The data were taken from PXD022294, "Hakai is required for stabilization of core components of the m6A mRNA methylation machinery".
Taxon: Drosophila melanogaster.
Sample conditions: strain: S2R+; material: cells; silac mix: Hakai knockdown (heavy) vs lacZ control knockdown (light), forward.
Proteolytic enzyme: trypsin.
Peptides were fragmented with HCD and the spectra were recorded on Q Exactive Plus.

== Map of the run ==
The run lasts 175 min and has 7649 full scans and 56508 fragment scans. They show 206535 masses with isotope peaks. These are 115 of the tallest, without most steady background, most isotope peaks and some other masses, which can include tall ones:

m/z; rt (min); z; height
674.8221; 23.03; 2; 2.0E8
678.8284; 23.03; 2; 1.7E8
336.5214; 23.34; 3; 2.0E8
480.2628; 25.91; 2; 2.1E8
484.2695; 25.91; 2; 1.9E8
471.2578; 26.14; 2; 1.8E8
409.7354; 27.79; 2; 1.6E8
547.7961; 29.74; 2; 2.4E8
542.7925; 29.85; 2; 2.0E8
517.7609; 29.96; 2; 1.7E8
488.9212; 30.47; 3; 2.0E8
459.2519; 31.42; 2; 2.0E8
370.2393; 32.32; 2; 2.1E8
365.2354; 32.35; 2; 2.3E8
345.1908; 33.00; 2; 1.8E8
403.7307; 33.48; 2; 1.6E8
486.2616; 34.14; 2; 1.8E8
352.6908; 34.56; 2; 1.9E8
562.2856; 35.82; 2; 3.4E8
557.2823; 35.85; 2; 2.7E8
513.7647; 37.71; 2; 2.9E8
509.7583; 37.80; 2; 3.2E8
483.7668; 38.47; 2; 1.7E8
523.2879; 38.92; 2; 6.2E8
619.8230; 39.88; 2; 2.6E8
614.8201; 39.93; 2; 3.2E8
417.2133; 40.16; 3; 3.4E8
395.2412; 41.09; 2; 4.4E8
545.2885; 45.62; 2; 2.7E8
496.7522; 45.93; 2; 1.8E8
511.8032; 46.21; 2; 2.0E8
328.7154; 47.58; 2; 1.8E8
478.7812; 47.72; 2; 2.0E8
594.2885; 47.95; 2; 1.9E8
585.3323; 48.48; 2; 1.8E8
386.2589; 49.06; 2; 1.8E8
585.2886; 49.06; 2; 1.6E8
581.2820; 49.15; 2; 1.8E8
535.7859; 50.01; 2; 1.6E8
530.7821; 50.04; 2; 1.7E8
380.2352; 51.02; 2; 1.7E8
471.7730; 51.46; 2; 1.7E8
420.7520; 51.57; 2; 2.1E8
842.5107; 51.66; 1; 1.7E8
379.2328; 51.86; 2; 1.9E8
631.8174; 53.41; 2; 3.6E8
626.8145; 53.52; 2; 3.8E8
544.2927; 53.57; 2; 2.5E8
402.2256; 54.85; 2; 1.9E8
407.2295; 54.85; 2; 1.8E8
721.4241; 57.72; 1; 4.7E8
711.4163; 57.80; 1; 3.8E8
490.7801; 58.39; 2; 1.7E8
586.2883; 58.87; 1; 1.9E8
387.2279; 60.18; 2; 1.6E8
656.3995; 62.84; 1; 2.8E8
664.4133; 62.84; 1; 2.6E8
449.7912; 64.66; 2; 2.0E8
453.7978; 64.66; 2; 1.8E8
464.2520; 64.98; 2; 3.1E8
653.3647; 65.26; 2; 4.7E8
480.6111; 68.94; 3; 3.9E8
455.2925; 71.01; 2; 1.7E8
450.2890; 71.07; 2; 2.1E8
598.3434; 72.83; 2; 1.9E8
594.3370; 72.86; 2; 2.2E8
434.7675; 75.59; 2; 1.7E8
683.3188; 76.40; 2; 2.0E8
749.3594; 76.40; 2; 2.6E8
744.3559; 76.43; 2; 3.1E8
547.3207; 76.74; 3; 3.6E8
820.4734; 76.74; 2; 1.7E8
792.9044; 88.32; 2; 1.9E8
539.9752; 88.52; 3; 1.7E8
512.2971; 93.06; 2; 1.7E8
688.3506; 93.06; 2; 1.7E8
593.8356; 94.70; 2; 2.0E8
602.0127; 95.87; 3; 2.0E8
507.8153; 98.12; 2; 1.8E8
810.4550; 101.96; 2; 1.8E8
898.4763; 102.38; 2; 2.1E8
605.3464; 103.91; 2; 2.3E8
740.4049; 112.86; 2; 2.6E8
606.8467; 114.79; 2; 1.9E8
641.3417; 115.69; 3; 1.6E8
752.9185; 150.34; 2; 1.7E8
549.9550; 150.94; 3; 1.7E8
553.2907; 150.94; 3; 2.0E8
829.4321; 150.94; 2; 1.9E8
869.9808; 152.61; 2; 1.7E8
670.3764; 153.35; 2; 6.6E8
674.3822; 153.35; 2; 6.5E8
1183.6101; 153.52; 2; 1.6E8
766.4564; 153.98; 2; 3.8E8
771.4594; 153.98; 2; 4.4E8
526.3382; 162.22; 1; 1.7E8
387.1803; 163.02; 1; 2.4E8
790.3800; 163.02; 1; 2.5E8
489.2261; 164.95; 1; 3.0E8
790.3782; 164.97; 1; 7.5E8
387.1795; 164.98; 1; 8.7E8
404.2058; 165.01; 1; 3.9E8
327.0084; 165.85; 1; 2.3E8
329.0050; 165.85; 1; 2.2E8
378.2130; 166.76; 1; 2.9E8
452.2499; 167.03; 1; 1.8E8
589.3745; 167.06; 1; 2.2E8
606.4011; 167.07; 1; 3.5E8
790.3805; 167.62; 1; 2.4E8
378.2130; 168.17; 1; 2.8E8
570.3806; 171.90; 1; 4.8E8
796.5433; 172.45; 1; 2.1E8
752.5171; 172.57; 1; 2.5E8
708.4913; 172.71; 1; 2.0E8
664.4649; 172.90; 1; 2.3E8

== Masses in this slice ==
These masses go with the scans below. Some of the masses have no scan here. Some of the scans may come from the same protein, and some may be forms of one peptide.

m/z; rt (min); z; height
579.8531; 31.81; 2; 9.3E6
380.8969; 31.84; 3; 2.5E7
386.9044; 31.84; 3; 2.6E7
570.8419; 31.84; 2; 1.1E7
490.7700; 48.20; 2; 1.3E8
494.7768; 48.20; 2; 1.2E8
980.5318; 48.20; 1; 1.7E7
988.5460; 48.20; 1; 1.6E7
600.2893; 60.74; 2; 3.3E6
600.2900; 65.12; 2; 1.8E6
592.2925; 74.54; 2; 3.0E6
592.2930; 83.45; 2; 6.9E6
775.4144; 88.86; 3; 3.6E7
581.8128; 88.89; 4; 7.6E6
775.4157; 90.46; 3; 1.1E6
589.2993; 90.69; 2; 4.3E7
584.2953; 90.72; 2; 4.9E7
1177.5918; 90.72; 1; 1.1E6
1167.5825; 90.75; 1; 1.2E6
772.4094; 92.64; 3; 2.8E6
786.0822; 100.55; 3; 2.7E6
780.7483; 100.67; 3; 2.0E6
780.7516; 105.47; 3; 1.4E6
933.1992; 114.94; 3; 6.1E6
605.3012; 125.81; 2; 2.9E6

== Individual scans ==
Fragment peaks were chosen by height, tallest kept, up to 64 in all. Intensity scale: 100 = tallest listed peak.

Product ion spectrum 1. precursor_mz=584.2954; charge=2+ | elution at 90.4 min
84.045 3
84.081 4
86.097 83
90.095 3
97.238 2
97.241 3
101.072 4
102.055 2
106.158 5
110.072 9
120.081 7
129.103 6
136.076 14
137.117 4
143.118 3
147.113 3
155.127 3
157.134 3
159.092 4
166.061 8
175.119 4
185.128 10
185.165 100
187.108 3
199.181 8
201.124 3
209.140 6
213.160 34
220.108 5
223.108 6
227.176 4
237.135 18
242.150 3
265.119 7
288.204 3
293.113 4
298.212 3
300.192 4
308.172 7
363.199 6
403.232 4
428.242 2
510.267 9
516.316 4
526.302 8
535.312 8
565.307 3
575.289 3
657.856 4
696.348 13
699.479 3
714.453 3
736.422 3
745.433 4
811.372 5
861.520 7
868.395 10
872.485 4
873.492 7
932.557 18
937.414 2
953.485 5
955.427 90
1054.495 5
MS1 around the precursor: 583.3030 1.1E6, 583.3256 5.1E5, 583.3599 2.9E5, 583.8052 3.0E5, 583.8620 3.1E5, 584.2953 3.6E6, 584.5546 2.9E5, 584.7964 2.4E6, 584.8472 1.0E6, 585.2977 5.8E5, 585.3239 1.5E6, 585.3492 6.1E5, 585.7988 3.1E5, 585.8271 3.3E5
Annotation:
175.12 → y1+ +R
363.20 → y3+ +TS
510.27 → y4+ +F
696.35 → y5+ +W
811.37 → y6+ +D
868.40 → y7+ +G
955.43 → y8+ +S
1054.50 → y9+ +V
213.16 → b2+ +LV
300.19 → b3+ +S
937.41 → y8-H2O+
185.17 → a2+
575.29 → prec-H2O++
187.11 → int(VS)
86.10 → immonium L/I
120.08 → immonium F
159.09 → immonium W
ID: LVSGDWFTSR, probability 99%
Apparently also in the isolation window: VHAFIIAELR/2 at m/z 584.85, with b2+ 237.14, y2+ 288.20, b3+ 308.17, y6+ 714.45, y7+ 861.52, y8+ 932.56

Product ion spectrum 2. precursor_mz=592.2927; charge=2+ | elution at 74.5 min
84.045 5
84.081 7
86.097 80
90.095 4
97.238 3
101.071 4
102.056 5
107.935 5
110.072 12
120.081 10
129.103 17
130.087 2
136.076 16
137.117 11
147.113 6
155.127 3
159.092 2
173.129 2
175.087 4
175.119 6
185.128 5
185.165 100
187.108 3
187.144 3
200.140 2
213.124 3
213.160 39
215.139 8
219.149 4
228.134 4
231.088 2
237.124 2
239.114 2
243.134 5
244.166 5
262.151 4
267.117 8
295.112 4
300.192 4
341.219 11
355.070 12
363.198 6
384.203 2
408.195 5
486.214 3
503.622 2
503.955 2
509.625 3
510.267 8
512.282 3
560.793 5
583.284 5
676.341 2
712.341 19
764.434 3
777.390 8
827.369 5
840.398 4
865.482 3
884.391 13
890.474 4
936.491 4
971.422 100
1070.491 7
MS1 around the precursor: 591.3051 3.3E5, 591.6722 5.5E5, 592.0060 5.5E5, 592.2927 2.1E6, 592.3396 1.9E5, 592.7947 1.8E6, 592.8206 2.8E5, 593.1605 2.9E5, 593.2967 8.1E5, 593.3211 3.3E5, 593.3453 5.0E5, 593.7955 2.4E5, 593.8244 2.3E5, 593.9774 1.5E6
Against scan 1, the neutral mass is about 15.99 Da heavier. The peaks in common include that scan's b2+, b3+, y1+, y3+ and y4+. Moved by the same mass: scan 1's y5+ to 712.34, y6+ to 827.37, y7+ to 884.39, y8+ to 971.42, y9+ to 1070.49.
Annotation:
175.12 → y1+ +R
262.15 → y2+ +S
363.20 → y3+ +T
510.27 → y4+ +F
712.34 → y5+ +W[Oxidation]
827.37 → y6+ +D
884.39 → y7+ +G
971.42 → y8+ +S
486.21 → y8++
1070.49 → y9+ +V
213.16 → b2+ +LV
300.19 → b3+ +S
185.17 → a2+
583.28 → prec-H2O++
187.11 → int(VS)
86.10 → immonium L/I
120.08 → immonium F
159.09 → immonium W
ID: LVSGDW[Oxidation]FTSR, probability 90%

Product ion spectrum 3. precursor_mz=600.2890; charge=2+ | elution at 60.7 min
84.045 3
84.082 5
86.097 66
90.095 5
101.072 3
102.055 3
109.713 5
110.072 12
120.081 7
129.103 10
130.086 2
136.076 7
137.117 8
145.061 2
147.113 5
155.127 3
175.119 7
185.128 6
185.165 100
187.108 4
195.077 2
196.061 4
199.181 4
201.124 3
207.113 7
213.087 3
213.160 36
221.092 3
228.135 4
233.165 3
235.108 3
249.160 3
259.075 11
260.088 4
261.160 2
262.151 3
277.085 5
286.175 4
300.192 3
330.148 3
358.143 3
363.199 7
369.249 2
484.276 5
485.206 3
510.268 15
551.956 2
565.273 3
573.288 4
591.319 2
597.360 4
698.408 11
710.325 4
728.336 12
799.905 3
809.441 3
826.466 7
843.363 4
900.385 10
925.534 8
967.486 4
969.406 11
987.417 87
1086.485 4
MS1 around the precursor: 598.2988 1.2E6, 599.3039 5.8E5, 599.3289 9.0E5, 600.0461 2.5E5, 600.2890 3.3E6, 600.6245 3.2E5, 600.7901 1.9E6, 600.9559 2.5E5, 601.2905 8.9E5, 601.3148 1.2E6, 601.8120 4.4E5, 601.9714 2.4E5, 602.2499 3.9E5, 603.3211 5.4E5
Compared with scan 1, the neutral mass is about 31.99 Da heavier. The peaks in common include scan 1's b2+, b3+, y1+, y3+ and y4+. Shifted by that mass: scan 1's y5+ to 728.34, y6+ to 843.36, y7+ to 900.39, y8+ to 987.42, y9+ to 1086.49.
Annotation:
175.12 → y1+ +R
262.15 → y2+ +S
363.20 → y3+ +T
510.27 → y4+ +F
728.34 → y5+ +W[Dioxidation]
843.36 → y6+ +D
900.39 → y7+ +G
987.42 → y8+ +S
1086.49 → y9+ +V
213.16 → b2+ +LV
300.19 → b3+ +S
710.33 → y5-H2O+
969.41 → y8-H2O+
485.21 → y8-H2O++
185.17 → a2+
145.06 → int(SG)
187.11 → int(VS)
260.09 → int(SGD)
86.10 → immonium L/I
120.08 → immonium F
ID: LVSGDW[Dioxidation]FTSR, probability 90%

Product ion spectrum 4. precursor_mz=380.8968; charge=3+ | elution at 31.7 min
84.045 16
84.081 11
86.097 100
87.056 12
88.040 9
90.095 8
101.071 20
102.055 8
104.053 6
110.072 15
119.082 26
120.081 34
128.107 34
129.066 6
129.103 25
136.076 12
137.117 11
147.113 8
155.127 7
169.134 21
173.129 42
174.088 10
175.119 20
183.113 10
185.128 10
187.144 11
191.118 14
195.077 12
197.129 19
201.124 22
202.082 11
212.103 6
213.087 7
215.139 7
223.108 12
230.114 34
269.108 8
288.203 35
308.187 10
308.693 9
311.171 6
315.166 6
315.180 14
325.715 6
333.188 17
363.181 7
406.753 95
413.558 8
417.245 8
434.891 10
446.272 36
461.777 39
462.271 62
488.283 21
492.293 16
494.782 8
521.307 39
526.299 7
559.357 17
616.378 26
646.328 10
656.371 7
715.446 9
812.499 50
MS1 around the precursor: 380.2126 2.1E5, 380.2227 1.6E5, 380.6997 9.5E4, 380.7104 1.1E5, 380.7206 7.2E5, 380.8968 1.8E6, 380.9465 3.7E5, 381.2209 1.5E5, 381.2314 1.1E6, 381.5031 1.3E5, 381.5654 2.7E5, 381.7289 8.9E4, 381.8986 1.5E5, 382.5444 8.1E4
Annotation:
175.12 → y1+ +R
288.20 → y2+ +L
417.25 → y3+ +E
488.28 → y4+ +A
616.38 → y5+ +K
308.69 → y5++
715.45 → y6+ +V
812.50 → y7+ +P
406.75 → y7++
521.31 → y9++ +TQ
201.12 → b2+ +VT
461.78 → y8-H2O++
462.27 → y8-NH3++
183.11 → b2-H2O+
311.17 → b3-H2O+
173.13 → a2+
169.13 → int(PV-CO)
197.13 → int(PV)
212.10 → int(TQ-H2O)
230.11 → int(TQ)
84.05 → immonium E-H2O
84.08 → immonium K-NH3
86.10 → immonium L/I
101.07 → immonium Q
102.06 → immonium E
ID: VTQPVKAELR, probability 99%

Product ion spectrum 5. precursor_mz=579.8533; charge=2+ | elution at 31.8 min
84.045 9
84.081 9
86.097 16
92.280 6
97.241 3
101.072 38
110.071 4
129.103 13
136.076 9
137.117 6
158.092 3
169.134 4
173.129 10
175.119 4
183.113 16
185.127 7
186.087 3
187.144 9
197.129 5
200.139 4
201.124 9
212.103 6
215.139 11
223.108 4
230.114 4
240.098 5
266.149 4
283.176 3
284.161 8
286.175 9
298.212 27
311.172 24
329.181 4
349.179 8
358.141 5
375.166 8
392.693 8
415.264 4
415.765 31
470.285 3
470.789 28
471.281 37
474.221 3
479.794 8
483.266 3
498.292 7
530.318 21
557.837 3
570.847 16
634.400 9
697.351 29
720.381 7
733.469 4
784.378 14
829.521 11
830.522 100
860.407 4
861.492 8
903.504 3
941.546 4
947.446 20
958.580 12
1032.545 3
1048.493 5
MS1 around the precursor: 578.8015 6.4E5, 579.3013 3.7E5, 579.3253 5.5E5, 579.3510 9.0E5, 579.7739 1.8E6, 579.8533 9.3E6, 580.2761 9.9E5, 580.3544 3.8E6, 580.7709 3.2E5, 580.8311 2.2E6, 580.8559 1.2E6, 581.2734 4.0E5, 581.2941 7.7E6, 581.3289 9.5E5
Relative to scan 4, the neutral mass is about 18.02 Da heavier. The peaks in common include that scan's b2+. Moved by the same mass, divided by the ion's charge: scan 4's y5+ to 634.40, y6+ to 733.47, y7+ to 830.52, y7++ to 415.77, y9++ to 530.32.
Annotation:
185.13 → y1+ +R[Label:13C(6)15N(4)]
298.21 → y2+ +L
498.29 → y4+ +AE
634.40 → y5+ +K[Label:13C(6)15N(2)]
733.47 → y6+ +V
830.52 → y7+ +P
415.77 → y7++
958.58 → y8+ +Q
479.79 → y8++
530.32 → y9++ +T
201.12 → b2+ +VT
329.18 → b3+ +Q
861.49 → b8+
941.55 → y8-NH3+
470.79 → y8-H2O++
471.28 → y8-NH3++
183.11 → b2-H2O+
311.17 → b3-H2O+
173.13 → a2+
570.85 → prec-H2O++
169.13 → int(PV-CO)
197.13 → int(PV)
212.10 → int(TQ-H2O)
230.11 → int(TQ)
84.05 → immonium E-H2O
86.10 → immonium L/I
101.07 → immonium Q
ID: VTQPVK[Label:13C(6)15N(2)]AELR[Label:13C(6)15N(4)], probability 99%

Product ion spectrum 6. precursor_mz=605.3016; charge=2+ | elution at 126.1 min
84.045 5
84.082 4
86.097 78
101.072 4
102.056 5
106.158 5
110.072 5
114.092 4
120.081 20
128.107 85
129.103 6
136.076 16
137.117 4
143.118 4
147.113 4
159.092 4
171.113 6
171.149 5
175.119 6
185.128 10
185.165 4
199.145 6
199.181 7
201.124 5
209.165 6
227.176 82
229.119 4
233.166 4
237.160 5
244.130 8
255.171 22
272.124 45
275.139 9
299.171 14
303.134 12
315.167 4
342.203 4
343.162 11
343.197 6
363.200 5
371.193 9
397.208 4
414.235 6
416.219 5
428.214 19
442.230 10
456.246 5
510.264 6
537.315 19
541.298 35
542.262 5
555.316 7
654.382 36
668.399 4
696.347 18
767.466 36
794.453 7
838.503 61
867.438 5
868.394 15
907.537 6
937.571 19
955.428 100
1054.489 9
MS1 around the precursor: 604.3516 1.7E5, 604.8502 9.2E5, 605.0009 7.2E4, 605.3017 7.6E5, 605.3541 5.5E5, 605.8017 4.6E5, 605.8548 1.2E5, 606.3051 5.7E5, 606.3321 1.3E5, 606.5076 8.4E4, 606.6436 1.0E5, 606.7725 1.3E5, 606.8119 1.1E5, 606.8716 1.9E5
Against scan 1, this peptide measures about 42.01 Da heavier. The peaks in common include scan 1's y1+, y3+, y4+, y5+, y7+, y8+ and y9+. Moved by the same mass: scan 1's b2+ to 255.17, b3+ to 342.20.
Annotation:
175.12 → y1+ +R
363.20 → y3+ +TS
510.26 → y4+ +F
696.35 → y5+ +W
868.39 → y7+ +GD
955.43 → y8+ +S
1054.49 → y9+ +V
255.17 → b2+ +[Acetyl]-LV
342.20 → b3+ +S
237.16 → b2-H2O+
128.11 → a1+
227.18 → a2+
244.13 → int(VSG)
86.10 → immonium L/I
120.08 → immonium F
159.09 → immonium W
ID: [Acetyl]-LVSGDWFTSR, probability 85% or other, probability 15%

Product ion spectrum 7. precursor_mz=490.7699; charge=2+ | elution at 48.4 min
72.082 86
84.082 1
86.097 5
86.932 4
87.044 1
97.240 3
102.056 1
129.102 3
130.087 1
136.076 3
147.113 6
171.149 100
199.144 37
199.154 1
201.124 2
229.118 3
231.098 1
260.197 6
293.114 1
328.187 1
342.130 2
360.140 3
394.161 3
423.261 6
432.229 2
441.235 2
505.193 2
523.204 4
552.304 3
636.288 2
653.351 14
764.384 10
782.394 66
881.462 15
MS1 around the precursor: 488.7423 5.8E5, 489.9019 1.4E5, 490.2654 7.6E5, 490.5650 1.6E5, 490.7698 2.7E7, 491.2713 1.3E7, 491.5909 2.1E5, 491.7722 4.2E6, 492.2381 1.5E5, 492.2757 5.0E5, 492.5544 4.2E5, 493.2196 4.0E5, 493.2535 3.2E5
Annotation:
147.11 → y1+ +K
260.20 → y2+ +L
423.26 → y3+ +Y
552.30 → y4+ +E
653.35 → y5+ +T
782.39 → y6+ +E
881.46 → y7+ +V
441.24 → y7++
199.14 → b2+ +VV
328.19 → b3+ +E
129.10 → y1-H2O+
130.09 → y1-NH3+
764.38 → y6-H2O+
432.23 → y7-H2O++
171.15 → a2+
201.12 → int(VE-CO)
229.12 → int(VE)
231.10 → int(ET)
293.11 → int(EY)
342.13 → int(ETE-H2O)
360.14 → int(ETE)
394.16 → int(TEY)
523.20 → int(ETEY)
72.08 → immonium V
84.08 → immonium K-NH3
86.10 → immonium L/I
102.06 → immonium E
136.08 → immonium Y
ID: VVETEYLK, probability 99%

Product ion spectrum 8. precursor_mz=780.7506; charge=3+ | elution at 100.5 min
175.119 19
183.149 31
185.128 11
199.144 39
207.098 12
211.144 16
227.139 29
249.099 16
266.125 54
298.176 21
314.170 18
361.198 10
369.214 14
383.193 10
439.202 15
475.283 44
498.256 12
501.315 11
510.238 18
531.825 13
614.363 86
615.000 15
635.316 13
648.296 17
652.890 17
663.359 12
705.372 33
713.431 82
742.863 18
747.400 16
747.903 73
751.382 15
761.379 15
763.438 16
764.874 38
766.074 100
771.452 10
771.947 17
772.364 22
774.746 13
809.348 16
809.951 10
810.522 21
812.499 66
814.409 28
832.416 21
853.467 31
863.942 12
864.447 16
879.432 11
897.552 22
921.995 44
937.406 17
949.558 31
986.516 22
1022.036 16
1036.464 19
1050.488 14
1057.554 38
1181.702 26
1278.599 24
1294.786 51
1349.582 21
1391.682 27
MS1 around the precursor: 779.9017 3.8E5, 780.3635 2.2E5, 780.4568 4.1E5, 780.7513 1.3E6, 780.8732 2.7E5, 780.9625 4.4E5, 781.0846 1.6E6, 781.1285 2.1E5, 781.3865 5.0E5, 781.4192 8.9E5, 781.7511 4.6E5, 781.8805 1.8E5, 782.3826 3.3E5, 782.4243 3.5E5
Annotation:
175.12 → y1+ +R
614.36 → y5+
713.43 → y6+ +V
812.50 → y7+ +V
949.56 → y8+ +H
475.28 → y8++
531.83 → y9++ +I
652.89 → y11++ +LE
809.95 → y14++ +AQD
853.47 → y15++ +S
922.00 → y16++ +H
986.52 → y17++ +E
1022.04 → y18++ +A
1057.55 → y19++ +A
705.37 → y19+++
227.14 → b2+ +[Delta:H(2)C(2)]-TV
298.18 → b3+ +A
369.21 → b4+ +A
498.26 → b5+ +E
635.32 → b6+ +H
1036.46 → b10+
1278.60 → b12+ +LE
1391.68 → b13+ +I
764.87 → b14++ +H
814.41 → b15++ +V
863.94 → b16++ +V
199.14 → a2+
774.75 → prec-H2O+++
864.45 → b16++ isotope
ID: [Delta:H(2)C(2)]-TVAAEHSAQDLEIHVVPTLQR, probability 25% or other, probability 75%

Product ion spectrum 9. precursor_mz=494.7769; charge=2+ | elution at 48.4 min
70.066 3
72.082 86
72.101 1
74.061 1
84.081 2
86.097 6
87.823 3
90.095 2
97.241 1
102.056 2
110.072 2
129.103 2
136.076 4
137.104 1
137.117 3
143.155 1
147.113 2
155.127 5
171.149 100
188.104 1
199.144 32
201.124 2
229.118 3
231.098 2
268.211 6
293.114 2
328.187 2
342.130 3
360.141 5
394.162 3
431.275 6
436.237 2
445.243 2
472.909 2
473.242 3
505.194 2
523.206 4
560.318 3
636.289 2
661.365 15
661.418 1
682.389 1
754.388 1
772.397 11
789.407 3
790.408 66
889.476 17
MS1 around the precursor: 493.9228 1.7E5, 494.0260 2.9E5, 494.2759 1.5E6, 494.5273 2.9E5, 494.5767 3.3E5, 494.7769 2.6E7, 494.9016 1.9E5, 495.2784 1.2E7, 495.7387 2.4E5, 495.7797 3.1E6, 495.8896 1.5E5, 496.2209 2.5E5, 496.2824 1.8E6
Against scan 7, the neutral mass is about 8.01 Da heavier. Recurring here: that scan's b2+ and b3+. Moved by the same mass: that scan's y1+ to 155.13, y2+ to 268.21, y3+ to 431.28, y4+ to 560.32, y5+ to 661.37.
Annotation:
155.13 → y1+ +K[Label:13C(6)15N(2)]
268.21 → y2+ +L
431.28 → y3+ +Y
560.32 → y4+ +E
661.37 → y5+ +T
790.41 → y6+ +E
889.48 → y7+ +V
445.24 → y7++
199.14 → b2+ +VV
328.19 → b3+ +E
137.12 → y1-H2O+
772.40 → y6-H2O+
436.24 → y7-H2O++
171.15 → a2+
201.12 → int(VE-CO)
229.12 → int(VE)
231.10 → int(ET)
293.11 → int(EY)
342.13 → int(ETE-H2O)
360.14 → int(ETE)
394.16 → int(TEY)
523.21 → int(ETEY)
72.08 → immonium V
74.06 → immonium T
86.10 → immonium L/I
102.06 → immonium E
136.08 → immonium Y
ID: VVETEYLK[Label:13C(6)15N(2)], probability 99%

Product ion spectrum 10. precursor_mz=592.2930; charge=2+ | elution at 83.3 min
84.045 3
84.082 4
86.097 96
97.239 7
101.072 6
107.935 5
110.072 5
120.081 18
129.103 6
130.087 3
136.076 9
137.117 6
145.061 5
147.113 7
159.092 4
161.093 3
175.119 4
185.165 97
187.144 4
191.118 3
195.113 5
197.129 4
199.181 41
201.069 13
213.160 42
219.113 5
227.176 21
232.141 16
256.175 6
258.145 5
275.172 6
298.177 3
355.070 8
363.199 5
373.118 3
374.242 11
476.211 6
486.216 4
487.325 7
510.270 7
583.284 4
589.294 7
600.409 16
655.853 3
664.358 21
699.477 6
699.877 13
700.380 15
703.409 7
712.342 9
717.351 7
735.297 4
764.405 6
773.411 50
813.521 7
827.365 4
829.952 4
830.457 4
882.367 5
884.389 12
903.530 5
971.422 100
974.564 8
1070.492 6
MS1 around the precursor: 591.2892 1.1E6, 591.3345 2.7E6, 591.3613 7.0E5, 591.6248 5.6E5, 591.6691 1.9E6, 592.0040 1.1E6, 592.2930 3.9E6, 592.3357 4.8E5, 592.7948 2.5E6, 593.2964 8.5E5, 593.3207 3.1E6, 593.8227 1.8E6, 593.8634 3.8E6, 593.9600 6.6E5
Same precursor as scan 2, but 9 min later. The peaks in common include scan 2's y3+, y4+, y5+, y6+, y7+, y8+, y8++ and y9+.
Annotation:
175.12 → y1+ +R
363.20 → y3+ +TS
510.27 → y4+ +F
712.34 → y5+ +W[Oxidation]
827.37 → y6+ +D
884.39 → y7+ +G
971.42 → y8+ +S
486.22 → y8++
1070.49 → y9+ +V
213.16 → b2+ +LV
185.17 → a2+
583.28 → prec-H2O++
145.06 → int(SG)
86.10 → immonium L/I
120.08 → immonium F
159.09 → immonium W
ID: LVSGDW[Oxidation]FTSR, probability 90%

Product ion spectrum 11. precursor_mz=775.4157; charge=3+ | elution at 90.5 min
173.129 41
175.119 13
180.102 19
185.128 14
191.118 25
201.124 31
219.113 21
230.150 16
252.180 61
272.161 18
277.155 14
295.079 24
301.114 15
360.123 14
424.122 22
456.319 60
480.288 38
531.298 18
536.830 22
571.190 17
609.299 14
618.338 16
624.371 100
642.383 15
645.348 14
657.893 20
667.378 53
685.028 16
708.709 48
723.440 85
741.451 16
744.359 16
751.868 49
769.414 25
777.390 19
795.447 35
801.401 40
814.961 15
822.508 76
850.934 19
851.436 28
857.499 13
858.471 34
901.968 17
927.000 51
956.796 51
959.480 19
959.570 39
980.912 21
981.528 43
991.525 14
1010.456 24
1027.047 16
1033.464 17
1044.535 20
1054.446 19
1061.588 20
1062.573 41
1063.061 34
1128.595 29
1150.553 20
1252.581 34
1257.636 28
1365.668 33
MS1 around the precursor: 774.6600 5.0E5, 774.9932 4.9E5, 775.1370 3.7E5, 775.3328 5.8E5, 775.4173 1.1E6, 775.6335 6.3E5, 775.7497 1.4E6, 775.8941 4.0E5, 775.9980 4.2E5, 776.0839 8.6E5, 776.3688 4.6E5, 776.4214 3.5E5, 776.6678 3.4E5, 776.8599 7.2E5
Annotation:
185.13 → y1+ +R[Label:13C(6)15N(4)]
624.37 → y5+
723.44 → y6+ +V
822.51 → y7+ +V
959.57 → y8+ +H
480.29 → y8++
536.83 → y9++ +I
657.89 → y11++ +LE
814.96 → y14++ +AQD
858.47 → y15++ +S
927.00 → y16++ +H
991.53 → y17++ +E
1027.05 → y18++ +A
685.03 → y18+++
708.71 → y19+++ +A
201.12 → b2+ +TV
272.16 → b3+ +A
609.30 → b6+ +AEH
1010.46 → b10+
1252.58 → b12+ +LE
1365.67 → b13+ +I
751.87 → b14++ +H
801.40 → b15++ +V
850.93 → b16++ +V
173.13 → a2+
769.41 → prec-H2O+++
851.44 → b16++ isotope
ID: TVAAEHSAQDLEIHVVPTLQR[Label:13C(6)15N(4)], probability 99%

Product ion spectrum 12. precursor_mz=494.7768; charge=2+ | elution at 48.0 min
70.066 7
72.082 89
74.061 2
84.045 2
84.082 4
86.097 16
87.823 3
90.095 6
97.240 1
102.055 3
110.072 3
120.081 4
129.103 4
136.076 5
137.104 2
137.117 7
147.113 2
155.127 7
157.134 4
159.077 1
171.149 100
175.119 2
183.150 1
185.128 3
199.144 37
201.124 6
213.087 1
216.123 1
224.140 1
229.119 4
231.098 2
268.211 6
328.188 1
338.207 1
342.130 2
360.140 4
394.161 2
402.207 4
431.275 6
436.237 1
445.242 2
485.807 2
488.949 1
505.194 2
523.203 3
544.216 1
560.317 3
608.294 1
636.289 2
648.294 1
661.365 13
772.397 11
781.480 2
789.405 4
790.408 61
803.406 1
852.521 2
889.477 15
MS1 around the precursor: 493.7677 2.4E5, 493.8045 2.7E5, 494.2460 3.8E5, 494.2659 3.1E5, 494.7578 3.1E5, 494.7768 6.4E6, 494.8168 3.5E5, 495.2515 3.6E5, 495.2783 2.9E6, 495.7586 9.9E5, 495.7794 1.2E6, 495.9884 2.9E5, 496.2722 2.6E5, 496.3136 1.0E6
Same precursor as scan 9 and at about the same time. The peaks in common include that scan's y1+, y2+, y3+, y4+, y5+, y6+, y7+ and y7++.
Annotation:
155.13 → y1+ +K[Label:13C(6)15N(2)]
268.21 → y2+ +L
431.28 → y3+ +Y
560.32 → y4+ +E
661.37 → y5+ +T
790.41 → y6+ +E
889.48 → y7+ +V
445.24 → y7++
199.14 → b2+ +VV
328.19 → b3+ +E
137.12 → y1-H2O+
772.40 → y6-H2O+
436.24 → y7-H2O++
171.15 → a2+
201.12 → int(VE-CO)
213.09 → int(ET-H2O)
229.12 → int(VE)
231.10 → int(ET)
342.13 → int(ETE-H2O)
360.14 → int(ETE)
394.16 → int(TEY)
523.20 → int(ETEY)
72.08 → immonium V
74.06 → immonium T
84.05 → immonium E-H2O
86.10 → immonium L/I
102.06 → immonium E
136.08 → immonium Y
ID: VVETEYLK[Label:13C(6)15N(2)], probability 99%

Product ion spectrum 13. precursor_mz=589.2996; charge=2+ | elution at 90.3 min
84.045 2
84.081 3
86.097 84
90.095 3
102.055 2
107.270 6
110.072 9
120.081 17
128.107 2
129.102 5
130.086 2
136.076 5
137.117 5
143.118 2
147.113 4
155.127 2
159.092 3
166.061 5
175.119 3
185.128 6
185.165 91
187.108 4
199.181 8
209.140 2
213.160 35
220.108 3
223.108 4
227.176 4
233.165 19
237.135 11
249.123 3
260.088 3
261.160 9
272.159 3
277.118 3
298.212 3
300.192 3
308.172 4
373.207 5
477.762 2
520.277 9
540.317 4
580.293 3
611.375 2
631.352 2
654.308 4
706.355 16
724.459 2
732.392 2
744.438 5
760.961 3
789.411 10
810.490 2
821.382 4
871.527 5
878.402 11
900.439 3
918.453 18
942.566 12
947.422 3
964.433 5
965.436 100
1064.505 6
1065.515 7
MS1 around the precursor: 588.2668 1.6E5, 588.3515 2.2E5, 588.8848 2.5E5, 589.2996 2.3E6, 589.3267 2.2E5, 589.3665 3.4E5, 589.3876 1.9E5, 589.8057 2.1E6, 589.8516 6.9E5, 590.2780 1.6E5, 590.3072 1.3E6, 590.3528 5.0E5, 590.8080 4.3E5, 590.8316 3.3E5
Relative to scan 1, the neutral mass is about 10.01 Da heavier. Recurring here: that scan's b2+ and b3+. Shifted by that mass: scan 1's y1+ to 185.13, y3+ to 373.21, y4+ to 520.28, y5+ to 706.36, y6+ to 821.38.
Annotation:
185.13 → y1+ +R[Label:13C(6)15N(4)]
272.16 → y2+ +S
373.21 → y3+ +T
520.28 → y4+ +F
706.36 → y5+ +W
821.38 → y6+ +D
878.40 → y7+ +G
965.44 → y8+ +S
1064.51 → y9+ +V
213.16 → b2+ +LV
300.19 → b3+ +S
947.42 → y8-H2O+
185.17 → a2+
580.29 → prec-H2O++
187.11 → int(VS)
249.12 → int(FT)
260.09 → int(SGD)
86.10 → immonium L/I
120.08 → immonium F
159.09 → immonium W
1065.52 → y9+ isotope
ID: LVSGDWFTSR[Label:13C(6)15N(4)], probability 99%

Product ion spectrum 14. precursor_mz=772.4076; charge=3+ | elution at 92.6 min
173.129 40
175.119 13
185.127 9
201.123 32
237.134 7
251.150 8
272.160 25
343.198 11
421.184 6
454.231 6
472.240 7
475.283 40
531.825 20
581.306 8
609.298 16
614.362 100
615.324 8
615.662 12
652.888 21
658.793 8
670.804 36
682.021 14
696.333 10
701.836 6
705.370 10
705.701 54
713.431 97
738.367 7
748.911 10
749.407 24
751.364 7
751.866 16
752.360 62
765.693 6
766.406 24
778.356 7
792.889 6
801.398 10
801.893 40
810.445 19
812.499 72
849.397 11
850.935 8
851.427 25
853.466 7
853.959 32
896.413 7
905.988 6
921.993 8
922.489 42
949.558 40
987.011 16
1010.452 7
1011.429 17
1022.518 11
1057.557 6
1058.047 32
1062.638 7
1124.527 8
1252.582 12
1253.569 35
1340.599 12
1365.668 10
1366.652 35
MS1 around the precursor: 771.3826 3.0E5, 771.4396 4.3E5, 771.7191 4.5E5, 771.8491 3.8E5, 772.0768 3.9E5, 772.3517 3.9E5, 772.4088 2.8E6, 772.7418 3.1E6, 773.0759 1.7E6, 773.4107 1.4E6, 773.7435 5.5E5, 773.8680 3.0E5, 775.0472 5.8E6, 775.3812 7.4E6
Relative to scan 11, this peptide measures about 9.02 Da lighter. Recurring here: that scan's b2+, b3+ and b6+. Shifted by that mass, divided by the ion's charge: scan 11's y14++ to 810.45, y15++ to 853.96, y16++ to 922.49, y17++ to 987.01, y18++ to 1022.52.
Annotation:
175.12 → y1+ +R
614.36 → y5+
713.43 → y6+ +V
812.50 → y7+ +V
949.56 → y8+ +H
475.28 → y8++
1062.64 → y9+ +I
531.83 → y9++
652.89 → y11++ +LE
810.45 → y14++ +AQ[Deamidated]D
853.96 → y15++ +S
922.49 → y16++ +H
987.01 → y17++ +E
1022.52 → y18++ +A
682.02 → y18+++
1058.05 → y19++ +A
705.70 → y19+++
201.12 → b2+ +TV
272.16 → b3+ +A
343.20 → b4+ +A
472.24 → b5+ +E
609.30 → b6+ +H
696.33 → b7+ +S
896.41 → b9+ +AQ[Deamidated]
1011.43 → b10+ +D
1124.53 → b11+ +L
1253.57 → b12+ +E
1366.65 → b13+ +I
752.36 → b14++ +H
801.89 → b15++ +V
851.43 → b16++ +V
454.23 → b5-H2O+
792.89 → b15-H2O++
173.13 → a2+
581.31 → a6+
766.41 → prec-H2O+++
237.13 → int(HV)
251.15 → int(IH)
ID: TVAAEHSAQ[Deamidated]DLEIHVVPTLQR, probability 95%

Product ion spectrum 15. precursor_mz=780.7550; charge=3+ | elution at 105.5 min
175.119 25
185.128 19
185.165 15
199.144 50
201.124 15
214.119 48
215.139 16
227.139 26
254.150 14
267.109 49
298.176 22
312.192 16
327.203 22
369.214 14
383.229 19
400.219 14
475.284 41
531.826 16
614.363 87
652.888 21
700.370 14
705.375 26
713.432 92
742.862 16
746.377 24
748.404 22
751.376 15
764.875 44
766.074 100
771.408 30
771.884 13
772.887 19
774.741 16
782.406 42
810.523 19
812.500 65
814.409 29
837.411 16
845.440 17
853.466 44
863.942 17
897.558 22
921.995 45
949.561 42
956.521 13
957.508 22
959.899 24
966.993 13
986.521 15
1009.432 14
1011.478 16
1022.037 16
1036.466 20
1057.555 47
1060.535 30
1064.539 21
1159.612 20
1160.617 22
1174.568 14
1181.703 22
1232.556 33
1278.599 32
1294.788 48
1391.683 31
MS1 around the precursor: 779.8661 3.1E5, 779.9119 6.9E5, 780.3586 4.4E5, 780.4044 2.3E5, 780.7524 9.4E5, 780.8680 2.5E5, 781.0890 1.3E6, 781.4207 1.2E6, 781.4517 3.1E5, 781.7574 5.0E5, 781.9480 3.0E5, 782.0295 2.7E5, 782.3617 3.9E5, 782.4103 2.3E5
Annotation: none made
ID: unknown

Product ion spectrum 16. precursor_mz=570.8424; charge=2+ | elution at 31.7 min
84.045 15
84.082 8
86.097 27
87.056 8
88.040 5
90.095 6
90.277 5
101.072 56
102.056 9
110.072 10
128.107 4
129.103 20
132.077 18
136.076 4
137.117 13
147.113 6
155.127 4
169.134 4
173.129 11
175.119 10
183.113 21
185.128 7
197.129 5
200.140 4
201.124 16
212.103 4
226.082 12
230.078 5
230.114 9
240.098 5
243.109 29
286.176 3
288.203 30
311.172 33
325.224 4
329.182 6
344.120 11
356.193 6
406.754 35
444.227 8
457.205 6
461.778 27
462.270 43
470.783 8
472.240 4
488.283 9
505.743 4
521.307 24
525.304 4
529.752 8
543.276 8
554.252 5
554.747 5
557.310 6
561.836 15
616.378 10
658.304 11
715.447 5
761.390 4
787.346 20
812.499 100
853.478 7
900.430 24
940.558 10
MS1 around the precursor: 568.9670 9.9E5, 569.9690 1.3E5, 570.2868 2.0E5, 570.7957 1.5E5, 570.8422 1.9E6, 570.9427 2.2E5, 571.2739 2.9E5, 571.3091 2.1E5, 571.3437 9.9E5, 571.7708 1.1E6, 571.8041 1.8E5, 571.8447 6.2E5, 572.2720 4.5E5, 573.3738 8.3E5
The same neutral mass as scan 4, at another charge and at about the same time. The peaks in common include scan 4's y1+, y2+, y4+, y5+, y6+, y7+, y7++ and y9++.
Annotation:
175.12 → y1+ +R
288.20 → y2+ +L
488.28 → y4+ +AE
616.38 → y5+ +K
715.45 → y6+ +V
812.50 → y7+ +P
406.75 → y7++
940.56 → y8+ +Q
470.78 → y8++
521.31 → y9++ +T
201.12 → b2+ +VT
329.18 → b3+ +Q
525.30 → b5+ +PV
853.48 → b8+ +KAE
461.78 → y8-H2O++
462.27 → y8-NH3++
183.11 → b2-H2O+
311.17 → b3-H2O+
173.13 → a2+
561.84 → prec-H2O++
169.13 → int(PV-CO)
197.13 → int(PV)
200.14 → int(KA)
212.10 → int(TQ-H2O)
230.11 → int(TQ)
325.22 → int(PVK)
84.05 → immonium E-H2O
84.08 → immonium K-NH3
86.10 → immonium L/I
101.07 → immonium Q
102.06 → immonium E
ID: VTQPVKAELR, probability 99%

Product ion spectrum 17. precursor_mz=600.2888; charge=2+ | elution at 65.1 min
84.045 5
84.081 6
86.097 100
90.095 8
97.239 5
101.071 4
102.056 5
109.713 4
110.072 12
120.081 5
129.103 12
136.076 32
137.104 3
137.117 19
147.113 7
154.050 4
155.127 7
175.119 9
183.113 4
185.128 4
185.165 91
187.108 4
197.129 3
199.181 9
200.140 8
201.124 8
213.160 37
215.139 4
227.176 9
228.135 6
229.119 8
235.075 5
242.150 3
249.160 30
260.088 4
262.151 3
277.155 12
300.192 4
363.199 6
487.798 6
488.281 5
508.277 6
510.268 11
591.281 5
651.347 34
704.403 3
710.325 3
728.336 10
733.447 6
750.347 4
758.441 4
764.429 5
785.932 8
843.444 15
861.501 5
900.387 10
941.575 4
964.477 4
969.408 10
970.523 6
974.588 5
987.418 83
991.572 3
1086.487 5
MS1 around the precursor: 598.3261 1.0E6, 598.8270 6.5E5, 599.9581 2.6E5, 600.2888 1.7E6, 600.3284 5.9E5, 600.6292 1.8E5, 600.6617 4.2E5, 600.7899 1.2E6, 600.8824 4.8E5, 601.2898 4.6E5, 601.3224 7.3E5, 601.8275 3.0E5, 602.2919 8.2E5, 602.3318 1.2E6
The same precursor as scan 3, but 4 min later. The peaks in common include scan 3's y1+, y2+, y3+, y4+, y5+, y7+, y8+ and y9+.
Annotation:
175.12 → y1+ +R
262.15 → y2+ +S
363.20 → y3+ +T
510.27 → y4+ +F
728.34 → y5+ +W[Dioxidation]
900.39 → y7+ +GD
987.42 → y8+ +S
1086.49 → y9+ +V
213.16 → b2+ +LV
300.19 → b3+ +S
710.33 → y5-H2O+
969.41 → y8-H2O+
185.17 → a2+
591.28 → prec-H2O++
187.11 → int(VS)
260.09 → int(SGD)
86.10 → immonium L/I
120.08 → immonium F
ID: LVSGDW[Dioxidation]FTSR, probability 90%

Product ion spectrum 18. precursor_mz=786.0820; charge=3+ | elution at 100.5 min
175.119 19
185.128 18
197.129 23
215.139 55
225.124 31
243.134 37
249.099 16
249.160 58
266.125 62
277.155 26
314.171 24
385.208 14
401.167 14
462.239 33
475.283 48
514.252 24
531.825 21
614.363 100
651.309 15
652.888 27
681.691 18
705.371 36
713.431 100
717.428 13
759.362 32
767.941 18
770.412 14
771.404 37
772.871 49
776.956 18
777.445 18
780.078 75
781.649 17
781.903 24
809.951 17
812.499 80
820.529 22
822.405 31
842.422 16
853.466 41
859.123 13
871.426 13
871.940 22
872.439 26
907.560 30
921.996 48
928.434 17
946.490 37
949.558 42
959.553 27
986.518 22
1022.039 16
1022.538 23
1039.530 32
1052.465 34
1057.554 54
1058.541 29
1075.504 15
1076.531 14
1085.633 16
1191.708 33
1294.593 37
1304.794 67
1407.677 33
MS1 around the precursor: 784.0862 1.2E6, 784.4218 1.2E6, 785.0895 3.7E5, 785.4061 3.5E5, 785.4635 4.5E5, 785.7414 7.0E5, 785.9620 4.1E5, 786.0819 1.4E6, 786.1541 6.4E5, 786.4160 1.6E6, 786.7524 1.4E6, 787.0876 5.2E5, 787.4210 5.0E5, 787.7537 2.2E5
Annotation:
175.12 → y1+ +R
614.36 → y5+
713.43 → y6+ +V
812.50 → y7+ +V
949.56 → y8+ +H
475.28 → y8++
531.83 → y9++ +I
652.89 → y11++ +LE
809.95 → y14++ +AQD
853.47 → y15++ +S
922.00 → y16++ +H
986.52 → y17++ +E
1022.04 → y18++ +A
681.69 → y18+++
1057.55 → y19++ +A
705.37 → y19+++
243.13 → b2+ +[Acetyl]-TV
314.17 → b3+ +A
385.21 → b4+ +A
514.25 → b5+ +E
651.31 → b6+ +H
1052.47 → b10+
1294.59 → b12+ +LE
1407.68 → b13+ +I
772.87 → b14++ +H
822.41 → b15++ +V
871.94 → b16++ +V
225.12 → b2-H2O+
215.14 → a2+
780.08 → prec-H2O+++
197.13 → int(VP)
872.44 → b16++ isotope
1022.54 → y18++ isotope
ID: [Acetyl]-TVAAEHSAQDLEIHVVPTLQR, probability 30% or other, probability 70%

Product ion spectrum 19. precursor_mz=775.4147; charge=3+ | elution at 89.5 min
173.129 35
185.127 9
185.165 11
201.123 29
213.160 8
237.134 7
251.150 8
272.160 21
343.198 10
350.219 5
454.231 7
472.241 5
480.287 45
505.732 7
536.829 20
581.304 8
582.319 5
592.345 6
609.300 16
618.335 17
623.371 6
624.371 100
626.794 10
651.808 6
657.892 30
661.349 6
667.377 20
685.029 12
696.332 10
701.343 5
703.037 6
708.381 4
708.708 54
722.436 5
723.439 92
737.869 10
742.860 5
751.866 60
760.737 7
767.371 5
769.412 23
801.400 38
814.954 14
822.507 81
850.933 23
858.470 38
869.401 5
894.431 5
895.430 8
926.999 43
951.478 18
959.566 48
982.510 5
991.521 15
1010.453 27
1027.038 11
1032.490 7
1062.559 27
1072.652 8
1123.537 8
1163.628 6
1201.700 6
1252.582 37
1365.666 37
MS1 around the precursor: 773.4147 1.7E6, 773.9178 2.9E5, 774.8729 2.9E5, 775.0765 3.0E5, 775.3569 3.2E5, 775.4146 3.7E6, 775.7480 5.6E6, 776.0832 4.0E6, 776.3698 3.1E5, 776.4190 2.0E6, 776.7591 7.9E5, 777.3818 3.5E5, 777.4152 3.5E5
Same precursor as scan 11. Shared peaks include that scan's y11++, y14++, y15++, y16++, y17++, y18++, y18+++ and y19+++.
Annotation:
185.13 → y1+ +R[Label:13C(6)15N(4)]
624.37 → y5+
723.44 → y6+ +V
822.51 → y7+ +V
959.57 → y8+ +H
480.29 → y8++
1072.65 → y9+ +I
536.83 → y9++
1201.70 → y10+ +E
657.89 → y11++ +L
814.95 → y14++ +AQD
858.47 → y15++ +S
927.00 → y16++ +H
991.52 → y17++ +E
1027.04 → y18++ +A
685.03 → y18+++
1062.56 → y19++ +A
708.71 → y19+++
201.12 → b2+ +TV
272.16 → b3+ +A
343.20 → b4+ +A
472.24 → b5+ +E
609.30 → b6+ +H
696.33 → b7+ +S
767.37 → b8+ +A
895.43 → b9+ +Q
1010.45 → b10+ +D
505.73 → b10++
1123.54 → b11+ +L
1252.58 → b12+ +E
626.79 → b12++
1365.67 → b13+ +I
751.87 → b14++ +H
801.40 → b15++ +V
850.93 → b16++ +V
592.35 → y10-H2O++
982.51 → y17-H2O++
454.23 → b5-H2O+
742.86 → b14-H2O++
173.13 → a2+
581.30 → a6+
769.41 → prec-H2O+++
237.13 → int(HV)
251.15 → int(IH)
350.22 → int(IHV)
ID: TVAAEHSAQDLEIHVVPTLQR[Label:13C(6)15N(4)], probability 99%

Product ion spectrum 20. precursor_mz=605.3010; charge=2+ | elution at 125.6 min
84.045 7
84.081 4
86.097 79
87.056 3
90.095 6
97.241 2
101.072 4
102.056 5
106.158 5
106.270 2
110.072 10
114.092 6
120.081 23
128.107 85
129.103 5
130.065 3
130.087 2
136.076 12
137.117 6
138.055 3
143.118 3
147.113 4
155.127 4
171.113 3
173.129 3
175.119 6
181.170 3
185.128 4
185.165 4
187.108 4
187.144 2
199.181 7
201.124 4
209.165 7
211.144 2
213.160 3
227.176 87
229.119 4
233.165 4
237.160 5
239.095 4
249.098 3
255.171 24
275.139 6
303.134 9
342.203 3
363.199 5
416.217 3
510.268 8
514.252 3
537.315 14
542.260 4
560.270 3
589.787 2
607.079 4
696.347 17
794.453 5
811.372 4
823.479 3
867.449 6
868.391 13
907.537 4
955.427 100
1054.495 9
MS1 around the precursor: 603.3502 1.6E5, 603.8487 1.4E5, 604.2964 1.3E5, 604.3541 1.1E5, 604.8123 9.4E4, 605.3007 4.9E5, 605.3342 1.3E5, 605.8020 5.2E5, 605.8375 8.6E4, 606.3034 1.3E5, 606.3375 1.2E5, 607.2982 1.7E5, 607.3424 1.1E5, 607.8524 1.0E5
Same precursor as scan 6 and at about the same time. The peaks in common include that scan's b3+, y1+, y3+, y4+, y5+, y7+, y8+ and y9+.
Annotation:
175.12 → y1+ +R
363.20 → y3+ +TS
510.27 → y4+ +F
696.35 → y5+ +W
811.37 → y6+ +D
868.39 → y7+ +G
955.43 → y8+ +S
1054.50 → y9+ +V
255.17 → b2+ +[Acetyl]-LV
342.20 → b3+ +S
514.25 → b5+ +GD
237.16 → b2-H2O+
128.11 → a1+
227.18 → a2+
187.11 → int(VS)
86.10 → immonium L/I
120.08 → immonium F
ID: [Acetyl]-LVSGDWFTSR, probability 85% or other, probability 15%

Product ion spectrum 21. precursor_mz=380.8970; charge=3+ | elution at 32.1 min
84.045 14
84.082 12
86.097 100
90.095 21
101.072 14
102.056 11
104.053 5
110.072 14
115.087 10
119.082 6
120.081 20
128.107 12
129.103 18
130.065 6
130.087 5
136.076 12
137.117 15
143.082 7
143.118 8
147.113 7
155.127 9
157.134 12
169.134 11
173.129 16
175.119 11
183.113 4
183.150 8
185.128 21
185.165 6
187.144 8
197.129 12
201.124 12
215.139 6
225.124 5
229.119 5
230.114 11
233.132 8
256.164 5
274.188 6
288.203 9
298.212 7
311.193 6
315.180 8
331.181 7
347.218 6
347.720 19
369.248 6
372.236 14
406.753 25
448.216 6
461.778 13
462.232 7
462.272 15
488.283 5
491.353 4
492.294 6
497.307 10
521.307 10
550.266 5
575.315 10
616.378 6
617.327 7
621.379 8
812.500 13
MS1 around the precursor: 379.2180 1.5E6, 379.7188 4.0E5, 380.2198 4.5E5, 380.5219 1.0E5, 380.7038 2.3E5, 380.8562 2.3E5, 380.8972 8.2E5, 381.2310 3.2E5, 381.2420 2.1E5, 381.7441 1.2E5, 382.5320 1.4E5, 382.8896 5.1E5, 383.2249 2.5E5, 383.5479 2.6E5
The same precursor as scan 4 and at about the same time. Shared peaks include that scan's b2+, y1+, y2+, y4+, y5+, y7+, y7++ and y9++.
Annotation:
175.12 → y1+ +R
288.20 → y2+ +L
488.28 → y4+ +AE
616.38 → y5+ +K
812.50 → y7+ +PV
406.75 → y7++
521.31 → y9++ +TQ
201.12 → b2+ +VT
461.78 → y8-H2O++
462.27 → y8-NH3++
183.11 → b2-H2O+
173.13 → a2+
84.05 → immonium E-H2O
84.08 → immonium K-NH3
86.10 → immonium L/I
101.07 → immonium Q
102.06 → immonium E
ID: VTQPVKAELR, probability 99%

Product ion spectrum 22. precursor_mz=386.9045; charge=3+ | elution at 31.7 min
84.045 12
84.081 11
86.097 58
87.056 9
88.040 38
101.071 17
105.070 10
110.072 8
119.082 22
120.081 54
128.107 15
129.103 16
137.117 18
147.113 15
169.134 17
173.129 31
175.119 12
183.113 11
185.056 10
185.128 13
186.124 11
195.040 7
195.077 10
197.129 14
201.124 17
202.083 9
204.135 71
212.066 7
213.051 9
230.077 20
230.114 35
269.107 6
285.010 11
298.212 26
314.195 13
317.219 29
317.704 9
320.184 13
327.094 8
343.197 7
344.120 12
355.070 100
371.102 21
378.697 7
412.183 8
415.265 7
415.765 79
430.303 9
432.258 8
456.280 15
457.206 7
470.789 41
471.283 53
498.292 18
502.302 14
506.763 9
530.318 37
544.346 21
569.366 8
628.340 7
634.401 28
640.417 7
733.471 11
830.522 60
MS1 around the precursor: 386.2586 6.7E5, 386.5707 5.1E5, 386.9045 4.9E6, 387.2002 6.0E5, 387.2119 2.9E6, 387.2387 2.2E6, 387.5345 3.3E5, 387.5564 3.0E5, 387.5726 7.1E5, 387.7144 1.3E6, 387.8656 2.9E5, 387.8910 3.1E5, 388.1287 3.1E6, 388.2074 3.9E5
Same neutral mass as scan 5, at another charge and at about the same time. Recurring here: scan 5's y1+, y2+, y4+, y5+, y6+, y7+, y7++ and y9++.
Annotation:
185.13 → y1+ +R[Label:13C(6)15N(4)]
298.21 → y2+ +L
498.29 → y4+ +AE
634.40 → y5+ +K[Label:13C(6)15N(2)]
317.70 → y5++
733.47 → y6+ +V
830.52 → y7+ +P
415.77 → y7++
530.32 → y9++ +TQ
201.12 → b2+ +VT
470.79 → y8-H2O++
471.28 → y8-NH3++
183.11 → b2-H2O+
173.13 → a2+
84.05 → immonium E-H2O
86.10 → immonium L/I
101.07 → immonium Q
ID: VTQPVK[Label:13C(6)15N(2)]AELR[Label:13C(6)15N(4)], probability 99%

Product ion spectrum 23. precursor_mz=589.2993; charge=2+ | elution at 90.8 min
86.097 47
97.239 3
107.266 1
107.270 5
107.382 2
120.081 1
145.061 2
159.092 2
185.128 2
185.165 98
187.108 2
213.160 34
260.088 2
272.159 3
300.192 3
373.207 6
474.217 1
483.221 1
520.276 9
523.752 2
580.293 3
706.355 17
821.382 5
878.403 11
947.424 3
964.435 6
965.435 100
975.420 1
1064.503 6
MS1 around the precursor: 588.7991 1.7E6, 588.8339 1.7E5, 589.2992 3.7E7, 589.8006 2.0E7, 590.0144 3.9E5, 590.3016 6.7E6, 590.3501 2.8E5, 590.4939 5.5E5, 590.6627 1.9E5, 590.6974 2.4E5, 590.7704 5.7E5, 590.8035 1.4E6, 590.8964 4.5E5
Same precursor as scan 13 and at about the same time. Shared peaks include that scan's y2+, y3+, y4+, y5+, y6+, y7+, y8+ and y9+.
Annotation:
185.13 → y1+ +R[Label:13C(6)15N(4)]
272.16 → y2+ +S
373.21 → y3+ +T
520.28 → y4+ +F
706.36 → y5+ +W
821.38 → y6+ +D
878.40 → y7+ +G
965.44 → y8+ +S
483.22 → y8++
1064.50 → y9+ +V
213.16 → b2+ +LV
300.19 → b3+ +S
947.42 → y8-H2O+
474.22 → y8-H2O++
523.75 → y9-H2O++
185.17 → a2+
580.29 → prec-H2O++
145.06 → int(SG)
187.11 → int(VS)
260.09 → int(SGD)
86.10 → immonium L/I
120.08 → immonium F
159.09 → immonium W
ID: LVSGDWFTSR[Label:13C(6)15N(4)], probability 99%

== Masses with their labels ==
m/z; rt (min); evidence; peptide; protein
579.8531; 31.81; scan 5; VTQPVK[Label:13C(6)15N(2)]AELR[Label:13C(6)15N(4)]; Pp2A-29B
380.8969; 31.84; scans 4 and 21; VTQPVKAELR; Pp2A-29B
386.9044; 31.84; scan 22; VTQPVK[Label:13C(6)15N(2)]AELR[Label:13C(6)15N(4)]; Pp2A-29B
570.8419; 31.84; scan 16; VTQPVKAELR; Pp2A-29B
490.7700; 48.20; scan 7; VVETEYLK; Pp2A-29B
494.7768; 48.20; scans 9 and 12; VVETEYLK[Label:13C(6)15N(2)]; Pp2A-29B
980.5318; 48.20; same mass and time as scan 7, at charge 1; VVETEYLK; Pp2A-29B
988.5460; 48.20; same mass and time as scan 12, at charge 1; VVETEYLK[Label:13C(6)15N(2)]; Pp2A-29B
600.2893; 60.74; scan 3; LVSGDW[Dioxidation]FTSR; Pp2A-29B
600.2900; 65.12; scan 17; LVSGDW[Dioxidation]FTSR; Pp2A-29B
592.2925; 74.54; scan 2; LVSGDW[Oxidation]FTSR; Pp2A-29B
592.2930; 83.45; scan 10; LVSGDW[Oxidation]FTSR; Pp2A-29B
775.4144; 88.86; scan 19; TVAAEHSAQDLEIHVVPTLQR[Label:13C(6)15N(4)]; Pp2A-29B
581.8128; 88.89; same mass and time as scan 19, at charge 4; TVAAEHSAQDLEIHVVPTLQR[Label:13C(6)15N(4)]; Pp2A-29B
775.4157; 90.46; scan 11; TVAAEHSAQDLEIHVVPTLQR[Label:13C(6)15N(4)]; Pp2A-29B
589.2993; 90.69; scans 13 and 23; LVSGDWFTSR[Label:13C(6)15N(4)]; Pp2A-29B
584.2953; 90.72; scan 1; LVSGDWFTSR; Pp2A-29B
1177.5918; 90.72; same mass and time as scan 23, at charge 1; LVSGDWFTSR[Label:13C(6)15N(4)]; Pp2A-29B
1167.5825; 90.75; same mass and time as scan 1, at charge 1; LVSGDWFTSR; Pp2A-29B
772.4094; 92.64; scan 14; TVAAEHSAQ[Deamidated]DLEIHVVPTLQR; Pp2A-29B
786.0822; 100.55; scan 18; [Acetyl]-TVAAEHSAQDLEIHVVPTLQR (only a guess); Pp2A-29B, if the peptide is right
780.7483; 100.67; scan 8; [Delta:H(2)C(2)]-TVAAEHSAQDLEIHVVPTLQR (only a guess); Pp2A-29B, if the peptide is right
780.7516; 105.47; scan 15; unknown; -
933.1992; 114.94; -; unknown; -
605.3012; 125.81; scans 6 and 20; [Acetyl]-LVSGDWFTSR; Pp2A-29B

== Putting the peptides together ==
- Scans 1, 2, 3, 4, 5, 6, 7, 9, 10, 11, 12, 13, 14, 16, 17, 19, 20, 21, 22 and 23: 4 peptides of Serine/threonine-protein phosphatase PP2A 65 kDa regulatory subunit (Pp2A-29B, P36179). These scans cover residues 116-146, 160-169 and 197-204 of its 591 residues. Scans 8 and 18 may belong here too.